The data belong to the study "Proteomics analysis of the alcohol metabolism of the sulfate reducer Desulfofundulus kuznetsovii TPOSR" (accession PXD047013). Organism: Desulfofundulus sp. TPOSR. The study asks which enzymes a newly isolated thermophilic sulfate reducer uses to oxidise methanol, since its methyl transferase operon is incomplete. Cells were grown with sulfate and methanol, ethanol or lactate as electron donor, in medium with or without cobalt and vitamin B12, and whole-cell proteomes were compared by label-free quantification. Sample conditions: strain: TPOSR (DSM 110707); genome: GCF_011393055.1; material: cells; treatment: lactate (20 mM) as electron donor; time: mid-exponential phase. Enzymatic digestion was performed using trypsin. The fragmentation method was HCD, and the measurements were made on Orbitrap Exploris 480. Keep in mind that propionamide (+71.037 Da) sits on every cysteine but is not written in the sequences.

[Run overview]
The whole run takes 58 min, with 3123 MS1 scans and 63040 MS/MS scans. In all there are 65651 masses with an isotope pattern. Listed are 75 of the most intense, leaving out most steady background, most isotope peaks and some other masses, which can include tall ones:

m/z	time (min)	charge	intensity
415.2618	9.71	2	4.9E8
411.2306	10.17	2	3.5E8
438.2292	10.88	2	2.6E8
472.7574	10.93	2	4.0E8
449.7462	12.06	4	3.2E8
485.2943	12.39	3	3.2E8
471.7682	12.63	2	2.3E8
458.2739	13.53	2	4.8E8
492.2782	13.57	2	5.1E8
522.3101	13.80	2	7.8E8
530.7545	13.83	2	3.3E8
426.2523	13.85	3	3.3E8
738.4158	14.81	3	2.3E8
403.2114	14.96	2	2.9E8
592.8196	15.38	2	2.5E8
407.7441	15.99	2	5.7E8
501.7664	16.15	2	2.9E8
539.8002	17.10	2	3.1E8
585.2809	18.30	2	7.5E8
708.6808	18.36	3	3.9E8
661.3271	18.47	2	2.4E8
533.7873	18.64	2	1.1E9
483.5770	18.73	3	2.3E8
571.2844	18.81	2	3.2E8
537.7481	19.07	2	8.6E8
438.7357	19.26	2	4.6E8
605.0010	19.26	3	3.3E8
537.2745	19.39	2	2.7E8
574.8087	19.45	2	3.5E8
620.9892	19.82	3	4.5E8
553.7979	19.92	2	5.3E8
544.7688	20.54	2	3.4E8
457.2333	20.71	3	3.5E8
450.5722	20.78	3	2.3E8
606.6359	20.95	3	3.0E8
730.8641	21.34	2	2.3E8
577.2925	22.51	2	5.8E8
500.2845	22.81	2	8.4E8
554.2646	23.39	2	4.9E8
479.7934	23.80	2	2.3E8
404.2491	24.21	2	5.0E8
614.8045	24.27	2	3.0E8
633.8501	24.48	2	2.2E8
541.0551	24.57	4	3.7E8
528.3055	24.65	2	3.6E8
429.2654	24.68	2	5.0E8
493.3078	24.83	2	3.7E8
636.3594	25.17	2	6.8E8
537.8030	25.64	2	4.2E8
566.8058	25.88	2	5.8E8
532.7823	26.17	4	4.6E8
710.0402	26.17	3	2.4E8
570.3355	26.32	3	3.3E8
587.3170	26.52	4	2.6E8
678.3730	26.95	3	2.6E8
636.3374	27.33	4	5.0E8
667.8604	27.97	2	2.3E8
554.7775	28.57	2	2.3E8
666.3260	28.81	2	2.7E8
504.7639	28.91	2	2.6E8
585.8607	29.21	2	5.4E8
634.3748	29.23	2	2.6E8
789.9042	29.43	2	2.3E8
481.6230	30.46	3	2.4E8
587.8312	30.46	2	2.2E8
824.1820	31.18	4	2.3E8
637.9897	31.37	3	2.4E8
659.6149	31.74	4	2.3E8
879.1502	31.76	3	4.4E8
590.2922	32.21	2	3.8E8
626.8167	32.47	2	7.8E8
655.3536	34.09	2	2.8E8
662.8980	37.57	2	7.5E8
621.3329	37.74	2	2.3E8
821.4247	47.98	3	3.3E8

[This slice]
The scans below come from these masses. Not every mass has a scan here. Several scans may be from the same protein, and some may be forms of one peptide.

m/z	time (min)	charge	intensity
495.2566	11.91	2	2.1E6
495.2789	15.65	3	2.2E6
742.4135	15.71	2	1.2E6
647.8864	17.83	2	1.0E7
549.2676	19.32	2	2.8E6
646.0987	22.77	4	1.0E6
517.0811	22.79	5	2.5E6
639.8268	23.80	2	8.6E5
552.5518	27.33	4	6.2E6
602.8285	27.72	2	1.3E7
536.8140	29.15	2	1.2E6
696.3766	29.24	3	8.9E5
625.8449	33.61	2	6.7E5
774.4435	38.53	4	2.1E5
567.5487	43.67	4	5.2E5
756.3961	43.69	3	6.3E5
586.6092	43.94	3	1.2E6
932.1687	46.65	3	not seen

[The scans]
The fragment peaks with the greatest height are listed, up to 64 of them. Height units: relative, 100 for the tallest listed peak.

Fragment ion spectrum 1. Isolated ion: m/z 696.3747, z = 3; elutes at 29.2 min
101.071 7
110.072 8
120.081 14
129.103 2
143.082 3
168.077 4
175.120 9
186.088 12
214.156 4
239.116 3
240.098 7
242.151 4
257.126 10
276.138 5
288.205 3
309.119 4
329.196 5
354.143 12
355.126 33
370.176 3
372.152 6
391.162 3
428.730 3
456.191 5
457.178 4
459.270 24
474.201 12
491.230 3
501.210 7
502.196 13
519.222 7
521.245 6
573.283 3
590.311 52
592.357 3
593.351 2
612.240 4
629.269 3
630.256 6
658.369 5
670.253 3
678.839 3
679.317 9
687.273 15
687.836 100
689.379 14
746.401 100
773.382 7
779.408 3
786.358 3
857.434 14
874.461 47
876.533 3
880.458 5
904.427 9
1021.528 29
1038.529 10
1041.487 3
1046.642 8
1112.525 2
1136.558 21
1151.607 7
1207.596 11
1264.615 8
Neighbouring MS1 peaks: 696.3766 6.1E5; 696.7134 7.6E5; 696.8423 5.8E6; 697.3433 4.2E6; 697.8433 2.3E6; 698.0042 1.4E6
Annotated peaks: {"y1": 175.120, "y8": 904.427, "b10": 1046.642, "immonium H": 110.072, "y7": 773.382, "y9++": 521.245, "y3": 329.196, "b11++": 592.357, "b8": 876.533, "y9": 1041.487, "y10": 1112.525}
Peptide candidates:
  GPERPLLLVAHMDTVEPGR: 90%
From: Peptidase T-like protein (SAMN02745219_02233, A0A1M6I7I3, Desulfofundulus thermosubterraneus)
Probably co-isolated: QGADFQGVMGNIR, 2+, precursor 696.84. Ions: b2 186.088, b3 257.126, y2 288.205, b4 372.152, y4 459.270, b5 519.222, y5 590.311, y6 689.379, y7 746.401, y8 874.461, y9 1021.528, y10 1136.558, y11 1207.596, y12 1264.615

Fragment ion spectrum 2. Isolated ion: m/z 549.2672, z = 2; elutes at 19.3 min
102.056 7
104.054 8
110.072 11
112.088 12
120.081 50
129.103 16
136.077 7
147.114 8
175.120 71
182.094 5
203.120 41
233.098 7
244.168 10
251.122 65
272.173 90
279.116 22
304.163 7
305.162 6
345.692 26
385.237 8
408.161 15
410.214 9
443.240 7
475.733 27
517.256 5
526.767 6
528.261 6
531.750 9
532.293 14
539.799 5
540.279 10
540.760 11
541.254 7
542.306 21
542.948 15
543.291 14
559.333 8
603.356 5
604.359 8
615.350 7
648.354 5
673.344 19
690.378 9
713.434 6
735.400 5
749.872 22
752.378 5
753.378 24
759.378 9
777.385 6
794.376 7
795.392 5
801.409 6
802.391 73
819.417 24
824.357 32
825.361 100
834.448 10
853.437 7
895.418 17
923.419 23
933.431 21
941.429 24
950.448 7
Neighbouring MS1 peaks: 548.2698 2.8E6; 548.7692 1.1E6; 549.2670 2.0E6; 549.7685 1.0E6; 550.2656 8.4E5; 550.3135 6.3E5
Annotated peaks: {"y6-NH3": 802.391, "y1": 175.120, "a2": 251.122, "immonium F": 120.081, "y7++": 475.733, "y5++": 345.692, "y6": 819.417, "b7": 923.419, "b2": 279.116, "y4-NH3": 542.306, "y7-NH3": 933.431, "y5-NH3": 673.344, "a7": 895.418, "b3": 408.161, "immonium R-NH3": 112.088, "p-NH3++": 540.760, "y6++": 410.214, "y5": 690.378, "immonium M": 104.054, "y4": 559.333, "immonium E": 102.056, "y7": 950.448, "y2": 304.163, "y3-NH3": 443.240, "b6": 794.376, "y6-H2O": 801.409}
Peptide candidates:
  FMEMVRER: 99%
From: Methylenetetrahydrofolate reductase (SAMN02745219_00964, A0A1M6DLP4, Desulfofundulus thermosubterraneus)

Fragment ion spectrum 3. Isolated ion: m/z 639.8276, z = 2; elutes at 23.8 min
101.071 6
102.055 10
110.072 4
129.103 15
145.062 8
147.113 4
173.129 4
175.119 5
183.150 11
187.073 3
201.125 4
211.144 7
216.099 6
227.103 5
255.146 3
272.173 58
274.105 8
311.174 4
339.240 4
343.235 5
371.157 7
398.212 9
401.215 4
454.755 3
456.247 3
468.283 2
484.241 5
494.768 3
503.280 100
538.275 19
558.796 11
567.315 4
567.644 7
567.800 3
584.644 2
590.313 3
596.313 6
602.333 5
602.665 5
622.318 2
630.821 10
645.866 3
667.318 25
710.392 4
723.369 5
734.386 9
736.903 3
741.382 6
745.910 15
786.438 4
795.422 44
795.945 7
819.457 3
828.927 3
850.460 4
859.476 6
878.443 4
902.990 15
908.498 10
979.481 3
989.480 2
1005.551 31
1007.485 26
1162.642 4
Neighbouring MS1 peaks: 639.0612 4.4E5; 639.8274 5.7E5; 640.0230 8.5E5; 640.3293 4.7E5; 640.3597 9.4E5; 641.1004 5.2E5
Annotated peaks: {"y8++": 503.280, "y2": 272.173, "y6": 795.422, "y8": 1005.551, "b9": 1007.485, "y5": 667.318, "y4": 538.275, "y9-H2O++": 558.796, "int(PI-CO)": 183.150, "p-H2O++": 630.821, "y7": 908.498, "immonium E": 102.055, "int(PIKEHE)": 734.386, "y6++": 398.212, "b3": 274.105, "b2": 145.062, "b4": 371.157, "int(PI)": 211.144, "y10++": 596.313, "b7": 741.382, "y1": 175.119, "b5": 484.241, "b7-H2O": 723.369, "int(EP)": 227.103, "int(PIK)": 339.240, "y3": 401.215, "b8": 878.443, "immonium H": 110.072, "y9++": 567.800, "y7++": 454.755, "y2-NH3": 255.146, "a5": 456.247, "y8-NH3++": 494.768, "int(GE)": 187.073, "int(EPIK)": 468.283, "b9-H2O": 989.480}
Peptide candidates:
  SGEPIKEHEPR: 99%
From: Methylenetetrahydrofolate reductase (SAMN02745219_00964, A0A1M6DLP4, Desulfofundulus thermosubterraneus)

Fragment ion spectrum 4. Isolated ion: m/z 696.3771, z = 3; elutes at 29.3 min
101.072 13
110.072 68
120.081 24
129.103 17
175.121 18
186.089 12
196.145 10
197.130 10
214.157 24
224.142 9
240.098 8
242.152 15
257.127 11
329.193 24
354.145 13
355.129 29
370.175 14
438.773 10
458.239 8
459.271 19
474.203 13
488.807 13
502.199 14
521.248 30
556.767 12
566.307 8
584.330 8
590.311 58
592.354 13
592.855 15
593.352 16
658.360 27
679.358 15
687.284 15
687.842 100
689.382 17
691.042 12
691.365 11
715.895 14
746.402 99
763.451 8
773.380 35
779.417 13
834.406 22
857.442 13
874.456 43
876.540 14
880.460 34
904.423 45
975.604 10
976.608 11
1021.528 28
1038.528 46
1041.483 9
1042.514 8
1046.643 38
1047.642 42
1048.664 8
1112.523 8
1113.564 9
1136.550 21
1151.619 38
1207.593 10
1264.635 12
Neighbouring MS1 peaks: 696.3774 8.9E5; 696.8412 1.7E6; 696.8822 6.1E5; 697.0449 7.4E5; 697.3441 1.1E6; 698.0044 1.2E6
Same precursor as scan 1 and at about the same time. The peaks in common include scan 1's b11++, y1, y3, y7, y8, y9, y9++ and y10.
Annotated peaks: {"immonium H": 110.072, "y8": 904.423, "b10 isotope": 1047.642, "b10": 1046.643, "y7": 773.380, "y9++": 521.248, "y6": 658.360, "y3": 329.193, "y1": 175.121, "b11++ 2nd isotope": 593.352, "b11++ isotope": 592.855, "b8": 876.540, "b11++": 592.354, "y10++": 556.767, "b9 isotope": 976.608, "b8++": 438.773, "b9": 975.604, "y9": 1041.483, "y10": 1112.523, "y4": 458.239, "b7": 763.451}
Peptide candidates:
  GPERPLLLVAHMDTVEPGR: 99%
From: Peptidase T-like protein (SAMN02745219_02233, A0A1M6I7I3, Desulfofundulus thermosubterraneus)
Probably co-isolated: QGADFQGVMGNIR, 2+, precursor 696.84. Ions: b2 186.089, b3 257.127, y4 459.271, y5 590.311, y6 689.382, y7 746.402, y9 1021.528, y11 1207.593

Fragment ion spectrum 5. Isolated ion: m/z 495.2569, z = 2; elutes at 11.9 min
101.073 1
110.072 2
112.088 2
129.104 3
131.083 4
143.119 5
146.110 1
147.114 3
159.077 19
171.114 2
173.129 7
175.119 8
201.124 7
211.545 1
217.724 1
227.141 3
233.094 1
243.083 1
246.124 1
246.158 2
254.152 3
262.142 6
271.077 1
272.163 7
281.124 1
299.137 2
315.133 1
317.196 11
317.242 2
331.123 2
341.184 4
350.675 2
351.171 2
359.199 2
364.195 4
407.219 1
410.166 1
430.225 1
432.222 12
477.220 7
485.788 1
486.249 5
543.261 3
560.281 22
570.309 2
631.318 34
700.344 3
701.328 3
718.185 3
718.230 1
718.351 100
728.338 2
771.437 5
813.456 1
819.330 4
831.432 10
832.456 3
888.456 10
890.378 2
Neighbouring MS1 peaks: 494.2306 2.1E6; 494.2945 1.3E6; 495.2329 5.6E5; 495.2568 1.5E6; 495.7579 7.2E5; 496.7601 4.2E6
Annotated peaks: {"y7": 718.351, "y6": 631.318, "y5": 560.281, "b2": 159.077, "y4": 432.222, "y3": 317.196, "y9": 888.456, "y8": 831.432, "y1": 175.119, "int(LS-CO)": 173.129, "int(LS)": 201.124, "b3": 272.163, "p-H2O++": 486.249, "int(GL-CO)": 143.119, "a2": 131.083, "b4-H2O": 341.184, "y7-NH3": 701.328, "y5-NH3": 543.261, "y7-H2O": 700.344, "b3-H2O": 254.152, "b4": 359.199, "int(GL)": 171.114, "y2": 246.158, "y7-H2O++": 350.675, "immonium R-NH3": 112.088, "y7-NH3++": 351.171, "int(AQD)": 315.133, "b5": 430.225, "y8-H2O++": 407.219, "immonium Q": 101.073}
Peptide candidates:
  TGLSAQDAAR: 99%
From: tRNA(Ile)-lysidine synthase (tilS, A0A1M6DXX4, Desulfofundulus thermosubterraneus)

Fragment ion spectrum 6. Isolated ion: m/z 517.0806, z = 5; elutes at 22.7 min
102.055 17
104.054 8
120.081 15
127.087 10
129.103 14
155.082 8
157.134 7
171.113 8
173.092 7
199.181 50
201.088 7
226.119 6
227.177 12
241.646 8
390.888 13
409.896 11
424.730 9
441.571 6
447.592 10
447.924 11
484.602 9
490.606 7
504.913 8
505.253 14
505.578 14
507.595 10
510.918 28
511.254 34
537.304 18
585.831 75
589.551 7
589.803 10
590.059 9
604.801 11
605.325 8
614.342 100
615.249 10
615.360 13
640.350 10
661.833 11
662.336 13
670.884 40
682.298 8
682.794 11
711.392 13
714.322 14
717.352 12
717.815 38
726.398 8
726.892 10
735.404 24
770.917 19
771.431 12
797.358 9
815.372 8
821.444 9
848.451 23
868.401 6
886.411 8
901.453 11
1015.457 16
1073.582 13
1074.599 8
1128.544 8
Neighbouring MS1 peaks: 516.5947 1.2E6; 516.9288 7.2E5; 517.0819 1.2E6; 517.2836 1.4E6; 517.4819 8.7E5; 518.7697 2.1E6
Annotated peaks: {"y12++": 614.342, "y11++": 585.831, "a2": 199.181, "y13++": 670.884, "y14++": 735.404, "y8": 848.451, "y15++": 770.917, "y10++": 537.304, "immonium E": 102.055, "immonium F": 120.081, "y11+++": 390.888, "y7": 711.392, "b2": 227.177, "y13+++ isotope": 447.924, "y12+++": 409.896, "y6": 640.350, "y13+++": 447.592, "y14-NH3++": 726.892, "int(GP-CO)": 127.087, "y16++": 821.444, "y8++": 424.730, "y14-H2O++": 726.398, "int(AV)": 171.113, "y4++": 241.646, "int(GP)": 155.082, "int(AE)": 201.088, "y14+++": 490.606, "int(TA)": 173.092}
Peptide candidates:
  LLDSGHFAVTAEIGPPKHASAHGIR: 99%
From: Methylenetetrahydrofolate reductase (SAMN02745219_00964, A0A1M6DLP4, Desulfofundulus thermosubterraneus)

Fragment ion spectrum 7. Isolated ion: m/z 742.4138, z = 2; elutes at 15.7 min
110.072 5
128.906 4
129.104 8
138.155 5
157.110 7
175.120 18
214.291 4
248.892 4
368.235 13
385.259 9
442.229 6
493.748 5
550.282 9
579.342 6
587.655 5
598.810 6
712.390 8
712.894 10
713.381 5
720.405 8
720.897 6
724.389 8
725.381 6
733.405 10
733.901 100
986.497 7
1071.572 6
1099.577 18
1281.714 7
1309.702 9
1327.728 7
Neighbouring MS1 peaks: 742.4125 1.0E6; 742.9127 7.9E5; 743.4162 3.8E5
Annotated peaks: {"p-NH3++": 733.901, "b10": 1099.577, "y1": 175.120, "y3-NH3": 368.235, "p-H2O++": 733.405, "b12": 1309.702, "b10++": 550.282, "y3": 385.259, "y12": 1327.728, "y1-H2O": 157.110, "a12": 1281.714, "b9": 986.497, "b11++": 598.810, "a10": 1071.572, "b9++": 493.748, "immonium H": 110.072}
Peptide candidates:
  RVYGGQSTHLPLR: 90%
From: Protein translocase subunit SecY (secY, A0A1M6G9N7, Desulfofundulus thermosubterraneus)

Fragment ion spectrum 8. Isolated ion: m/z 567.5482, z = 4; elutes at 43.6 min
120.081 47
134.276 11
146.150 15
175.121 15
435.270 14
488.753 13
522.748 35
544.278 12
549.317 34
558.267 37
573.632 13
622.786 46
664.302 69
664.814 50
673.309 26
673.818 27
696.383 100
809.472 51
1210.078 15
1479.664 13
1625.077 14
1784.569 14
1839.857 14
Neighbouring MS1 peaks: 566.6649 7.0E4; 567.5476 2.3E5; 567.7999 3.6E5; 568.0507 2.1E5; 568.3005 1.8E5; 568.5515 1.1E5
Annotated peaks: {"y5": 696.383, "b13-H2O++": 664.302, "y6": 809.472, "immonium F": 120.081, "b12++": 622.786, "b11++": 558.267, "b10++": 522.748, "y4": 549.317, "b13++": 673.309, "y1": 175.121, "y3": 435.270, "b16+++": 573.632}
Peptide candidates:
  VALGHHADDQAETILFNFLR: 90%
From: tRNA(Ile)-lysidine synthase (tilS, A0A1M6DXX4, Desulfofundulus thermosubterraneus)

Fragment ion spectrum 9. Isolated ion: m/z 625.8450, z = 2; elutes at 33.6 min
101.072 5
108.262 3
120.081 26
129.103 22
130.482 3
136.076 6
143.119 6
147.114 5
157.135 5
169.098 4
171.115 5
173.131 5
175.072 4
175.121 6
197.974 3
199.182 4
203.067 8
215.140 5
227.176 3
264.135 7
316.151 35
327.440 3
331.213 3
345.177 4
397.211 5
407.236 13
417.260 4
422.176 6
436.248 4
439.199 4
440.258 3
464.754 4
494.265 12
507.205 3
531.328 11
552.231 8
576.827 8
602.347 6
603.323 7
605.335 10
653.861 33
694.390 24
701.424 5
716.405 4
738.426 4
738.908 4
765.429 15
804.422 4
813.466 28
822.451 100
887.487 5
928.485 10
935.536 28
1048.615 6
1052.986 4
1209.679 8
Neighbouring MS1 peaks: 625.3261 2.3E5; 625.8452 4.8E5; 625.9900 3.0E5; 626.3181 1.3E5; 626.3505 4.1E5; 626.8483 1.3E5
Annotated peaks: {"y8": 822.451, "b3": 316.151, "y9": 935.536, "y6": 694.390, "y7": 765.429, "y5": 531.328, "b2": 203.067, "y1": 175.121, "immonium Y": 136.076, "int(LG-CO)": 143.119, "y10": 1048.615, "int(LG)": 171.115, "int(LL-CO)": 199.182, "a2": 175.072, "y3": 331.213, "int(LL)": 227.176}
Peptide candidates:
  SDLLGAYSLGVR: 99%
From: Methylenetetrahydrofolate reductase (SAMN02745219_00964, A0A1M6DLP4, Desulfofundulus thermosubterraneus)

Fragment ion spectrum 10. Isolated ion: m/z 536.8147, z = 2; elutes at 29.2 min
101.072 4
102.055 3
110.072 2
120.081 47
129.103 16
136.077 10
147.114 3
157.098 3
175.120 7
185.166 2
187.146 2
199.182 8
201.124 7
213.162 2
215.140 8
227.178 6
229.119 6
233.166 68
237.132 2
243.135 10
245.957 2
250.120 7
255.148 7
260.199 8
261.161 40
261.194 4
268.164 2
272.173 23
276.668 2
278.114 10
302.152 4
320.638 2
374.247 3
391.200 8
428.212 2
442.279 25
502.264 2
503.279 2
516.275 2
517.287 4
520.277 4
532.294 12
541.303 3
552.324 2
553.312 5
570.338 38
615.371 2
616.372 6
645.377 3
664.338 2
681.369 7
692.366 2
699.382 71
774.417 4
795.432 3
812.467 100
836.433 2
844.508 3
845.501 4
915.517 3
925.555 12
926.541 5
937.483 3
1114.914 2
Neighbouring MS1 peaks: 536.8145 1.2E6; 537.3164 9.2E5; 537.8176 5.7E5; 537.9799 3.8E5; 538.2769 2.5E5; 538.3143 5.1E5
Annotated peaks: {"y7": 812.467, "y6": 699.382, "a2": 233.166, "immonium F": 120.081, "b2": 261.161, "y5": 570.338, "y4": 442.279, "y2": 272.173, "y8": 925.555, "int(IE)": 243.135, "int(IE-CO)": 215.140, "int(LI-CO)": 199.182, "y6-H2O": 681.369, "y1": 175.120, "y2-NH3": 255.148, "int(LI)": 227.178, "y5-NH3": 553.312, "immonium Q": 101.072, "b3": 374.247, "immonium E": 102.055, "y7-NH3": 795.432}
Peptide candidates:
  FLIEQGIPR: 99%
From: tRNA(Ile)-lysidine synthase (tilS, A0A1M6DXX4, Desulfofundulus thermosubterraneus)

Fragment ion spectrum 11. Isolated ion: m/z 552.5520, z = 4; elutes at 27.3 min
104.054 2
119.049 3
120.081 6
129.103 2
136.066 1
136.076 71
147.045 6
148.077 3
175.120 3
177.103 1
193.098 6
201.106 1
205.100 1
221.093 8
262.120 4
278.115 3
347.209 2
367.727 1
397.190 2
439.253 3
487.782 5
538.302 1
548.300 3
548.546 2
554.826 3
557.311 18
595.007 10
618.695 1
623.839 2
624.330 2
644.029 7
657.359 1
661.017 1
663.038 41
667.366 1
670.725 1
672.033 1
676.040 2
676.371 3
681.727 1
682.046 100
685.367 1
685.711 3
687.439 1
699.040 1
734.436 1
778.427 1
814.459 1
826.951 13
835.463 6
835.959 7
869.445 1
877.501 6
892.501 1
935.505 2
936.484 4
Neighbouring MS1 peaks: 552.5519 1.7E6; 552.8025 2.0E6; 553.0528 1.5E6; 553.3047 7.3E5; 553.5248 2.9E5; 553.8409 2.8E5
Annotated peaks: {"y19+++": 682.046, "immonium Y": 136.076, "y18+++": 663.038, "y15+++": 557.311, "y15-NH3++": 826.951, "y16+++": 595.007, "b2": 221.093, "y17+++": 644.029, "y15++ isotope": 835.959, "a2": 193.098, "y15++": 835.463, "immonium F": 120.081, "y8": 936.484, "int(GGF)": 262.120, "y1": 175.120, "p-NH3++++": 548.300, "b13-NH3++": 676.371, "b3": 278.115, "p-NH3++++ isotope": 548.546, "y11++": 623.839, "y4": 538.302, "int(GF-CO)": 177.103, "y14-NH3++": 778.427, "int(GF)": 205.100}
Peptide candidates:
  YGGFIPGIRPGRPTAEYISR: 90%
From: Protein translocase subunit SecY (secY, A0A1M6G9N7, Desulfofundulus thermosubterraneus)

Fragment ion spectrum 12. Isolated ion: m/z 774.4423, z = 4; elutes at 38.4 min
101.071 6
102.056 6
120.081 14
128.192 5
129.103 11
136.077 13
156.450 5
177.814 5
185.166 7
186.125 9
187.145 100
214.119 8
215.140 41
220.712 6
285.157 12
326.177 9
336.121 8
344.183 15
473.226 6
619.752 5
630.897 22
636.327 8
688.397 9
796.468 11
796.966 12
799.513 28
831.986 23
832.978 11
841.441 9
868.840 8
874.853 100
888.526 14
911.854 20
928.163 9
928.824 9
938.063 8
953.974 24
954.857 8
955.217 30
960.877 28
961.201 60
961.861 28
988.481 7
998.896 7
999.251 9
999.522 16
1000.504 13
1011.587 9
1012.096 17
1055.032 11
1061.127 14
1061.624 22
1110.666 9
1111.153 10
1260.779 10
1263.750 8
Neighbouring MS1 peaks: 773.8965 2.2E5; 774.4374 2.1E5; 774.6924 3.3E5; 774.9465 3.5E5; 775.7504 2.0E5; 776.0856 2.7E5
Annotated peaks: {"y24+++": 874.853, "a2": 187.145, "b2": 215.140, "y7": 799.513, "y26+++": 960.877, "y15++": 831.986, "y19++ isotope": 1061.624, "y11++": 630.897, "y18++ isotope": 1012.096, "b3": 344.183, "y19++": 1061.127, "immonium F": 120.081, "y16++": 888.526, "y14++ isotope": 796.966, "y14++": 796.468, "y11": 1260.779, "y20++": 1110.666, "y18++": 1011.587, "b3-H2O": 326.177, "y17++": 938.063, "b4": 473.226, "immonium E": 102.056}
Peptide candidates:
  TLEEPPAHVVFVLATTEPHKVPLTILSR: 90%
From: DNA-directed DNA polymerase (SAMN02745219_02095, A0A1M6HTT2, Desulfofundulus thermosubterraneus)

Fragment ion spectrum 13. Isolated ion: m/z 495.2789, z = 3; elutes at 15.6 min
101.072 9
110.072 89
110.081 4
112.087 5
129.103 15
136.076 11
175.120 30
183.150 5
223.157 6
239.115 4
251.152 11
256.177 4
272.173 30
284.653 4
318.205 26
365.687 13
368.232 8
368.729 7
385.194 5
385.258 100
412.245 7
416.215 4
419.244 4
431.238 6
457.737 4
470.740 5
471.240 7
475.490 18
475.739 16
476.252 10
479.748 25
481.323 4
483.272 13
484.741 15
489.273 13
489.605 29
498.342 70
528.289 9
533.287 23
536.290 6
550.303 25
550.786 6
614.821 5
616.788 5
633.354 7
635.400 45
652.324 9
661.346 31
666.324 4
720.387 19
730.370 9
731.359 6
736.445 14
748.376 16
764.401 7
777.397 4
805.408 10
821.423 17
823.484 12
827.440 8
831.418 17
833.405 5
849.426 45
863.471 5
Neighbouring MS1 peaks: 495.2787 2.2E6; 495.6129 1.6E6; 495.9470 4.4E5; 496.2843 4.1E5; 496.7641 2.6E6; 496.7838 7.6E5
Annotated peaks: {"y3": 385.258, "immonium H": 110.072, "y4": 498.342, "y5": 635.400, "b8": 849.426, "b6": 661.346, "y1": 175.120, "p-NH3+++": 489.605, "y5++": 318.205, "b5": 533.287, "a7": 720.387, "b8-H2O": 831.418, "b7": 748.376, "b9-H2O++": 484.741, "y6": 736.445, "b7-H2O++": 365.687, "p-H2O+++": 489.273, "y7": 823.484, "immonium Y": 136.076, "int(HL)": 251.152, "b7-H2O": 730.370, "immonium Q": 101.072, "y3-NH3": 368.232, "a6": 633.354, "y7++": 412.245, "y6++": 368.729, "int(HL-CO)": 223.157, "b7-NH3": 731.359, "y11++": 614.821, "immonium R-NH3": 112.087, "b8-H2O++": 416.215, "b2": 256.177, "int(TH)": 239.115, "b3": 419.244}
Peptide candidates:
  RVYGGQSTHLPLR: 99%
From: Protein translocase subunit SecY (secY, A0A1M6G9N7, Desulfofundulus thermosubterraneus)

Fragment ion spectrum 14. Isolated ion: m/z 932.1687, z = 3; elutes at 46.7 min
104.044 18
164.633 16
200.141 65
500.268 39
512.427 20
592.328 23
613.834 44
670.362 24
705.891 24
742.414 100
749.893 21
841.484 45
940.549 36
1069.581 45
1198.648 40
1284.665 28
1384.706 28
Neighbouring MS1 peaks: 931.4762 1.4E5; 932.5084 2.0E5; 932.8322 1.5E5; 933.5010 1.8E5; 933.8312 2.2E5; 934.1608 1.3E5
Annotated peaks: {"y6": 742.414, "a2": 200.141, "y7": 841.484, "y9": 1069.581, "b12++": 613.834, "y10": 1198.648, "y8": 940.549, "y11": 1384.706, "b14++": 705.891, "b13++": 670.362}
Peptide candidates:
  NIPGVHGVHIMAIAWEEVVPEIVER: 90%
From: Methylenetetrahydrofolate reductase (SAMN02745219_00964, A0A1M6DLP4, Desulfofundulus thermosubterraneus)

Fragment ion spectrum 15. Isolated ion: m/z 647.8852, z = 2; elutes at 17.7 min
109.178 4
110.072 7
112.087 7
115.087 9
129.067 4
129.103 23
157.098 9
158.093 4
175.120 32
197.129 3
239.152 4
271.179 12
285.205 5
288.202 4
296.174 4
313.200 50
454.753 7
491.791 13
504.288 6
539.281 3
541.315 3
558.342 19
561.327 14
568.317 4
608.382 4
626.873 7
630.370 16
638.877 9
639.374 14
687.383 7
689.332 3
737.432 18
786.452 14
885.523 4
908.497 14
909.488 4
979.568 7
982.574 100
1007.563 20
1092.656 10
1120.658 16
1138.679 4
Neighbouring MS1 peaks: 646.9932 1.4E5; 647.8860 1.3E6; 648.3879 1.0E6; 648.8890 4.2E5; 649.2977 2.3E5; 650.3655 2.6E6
Annotated peaks: {"y9": 982.574, "b3": 313.200, "y1": 175.120, "a2": 129.103, "y5": 558.342, "b7": 737.432, "b11": 1120.658, "y10-NH3++": 561.327, "p-NH3++": 639.374, "b9": 908.497, "y7": 786.452, "y9++": 491.791, "a11": 1092.656, "b2": 157.098, "p-H2O++": 638.877, "b9++": 454.753, "immonium R-NH3": 112.087, "y6": 687.383, "a3": 285.205, "y10": 1138.679, "b3-NH3": 296.174, "y8": 885.523, "y1-NH3": 158.093, "b6": 608.382, "int(PV)": 197.129, "y5-NH3": 541.315}
Peptide candidates:
  GVRPVVENGIVR: 80%
  GVRPVVENGVIR: 20%
From: Peptidase T-like protein (SAMN02745219_02233, A0A1M6I7I3, Desulfofundulus thermosubterraneus), if the peptide is right

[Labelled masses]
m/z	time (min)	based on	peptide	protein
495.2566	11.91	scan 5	TGLSAQDAAR	tilS
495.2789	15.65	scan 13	RVYGGQSTHLPLR	secY
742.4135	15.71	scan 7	RVYGGQSTHLPLR	secY
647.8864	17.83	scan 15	GVRPVVENGIVR (uncertain)	Peptidase T-like protein (A0A1M6I7I3), if the peptide is right
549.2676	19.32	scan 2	FMEMVRER	Methylenetetrahydrofolate reductase (A0A1M6DLP4)
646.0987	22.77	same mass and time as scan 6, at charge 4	LLDSGHFAVTAEIGPPKHASAHGIR	Methylenetetrahydrofolate reductase (A0A1M6DLP4)
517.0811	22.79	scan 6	LLDSGHFAVTAEIGPPKHASAHGIR	Methylenetetrahydrofolate reductase (A0A1M6DLP4)
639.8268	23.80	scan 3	SGEPIKEHEPR	Methylenetetrahydrofolate reductase (A0A1M6DLP4)
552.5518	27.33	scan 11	YGGFIPGIRPGRPTAEYISR	secY
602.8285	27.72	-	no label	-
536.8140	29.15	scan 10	FLIEQGIPR	tilS
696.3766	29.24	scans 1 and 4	GPERPLLLVAHMDTVEPGR	Peptidase T-like protein (A0A1M6I7I3)
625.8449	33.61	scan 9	SDLLGAYSLGVR	Methylenetetrahydrofolate reductase (A0A1M6DLP4)
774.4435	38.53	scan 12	TLEEPPAHVVFVLATTEPHKVPLTILSR	DNA-directed DNA polymerase (A0A1M6HTT2)
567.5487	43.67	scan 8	VALGHHADDQAETILFNFLR	tilS
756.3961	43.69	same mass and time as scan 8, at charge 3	VALGHHADDQAETILFNFLR	tilS
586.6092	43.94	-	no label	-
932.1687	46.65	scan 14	NIPGVHGVHIMAIAWEEVVPEIVER	Methylenetetrahydrofolate reductase (A0A1M6DLP4)

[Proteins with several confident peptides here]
- Scans 2, 3, 6, 9 and 14: 5 peptides of Methylenetetrahydrofolate reductase (SAMN02745219_00964, A0A1M6DLP4, Desulfofundulus thermosubterraneus). These scans cover residues 10-34, 91-102, 146-156, 202-209 and 273-297 of its 307 residues.
- Scans 5, 8 and 10: 3 peptides of tRNA(Ile)-lysidine synthase (tilS, A0A1M6DXX4, Desulfofundulus thermosubterraneus). These scans cover residues 97-106, 125-144 and 412-420 of its 469 residues.
- Scans 7, 11 and 13: 2 peptides of Protein translocase subunit SecY (secY, A0A1M6G9N7, Desulfofundulus thermosubterraneus). These scans cover residues 245-257 and 335-354 of its 421 residues.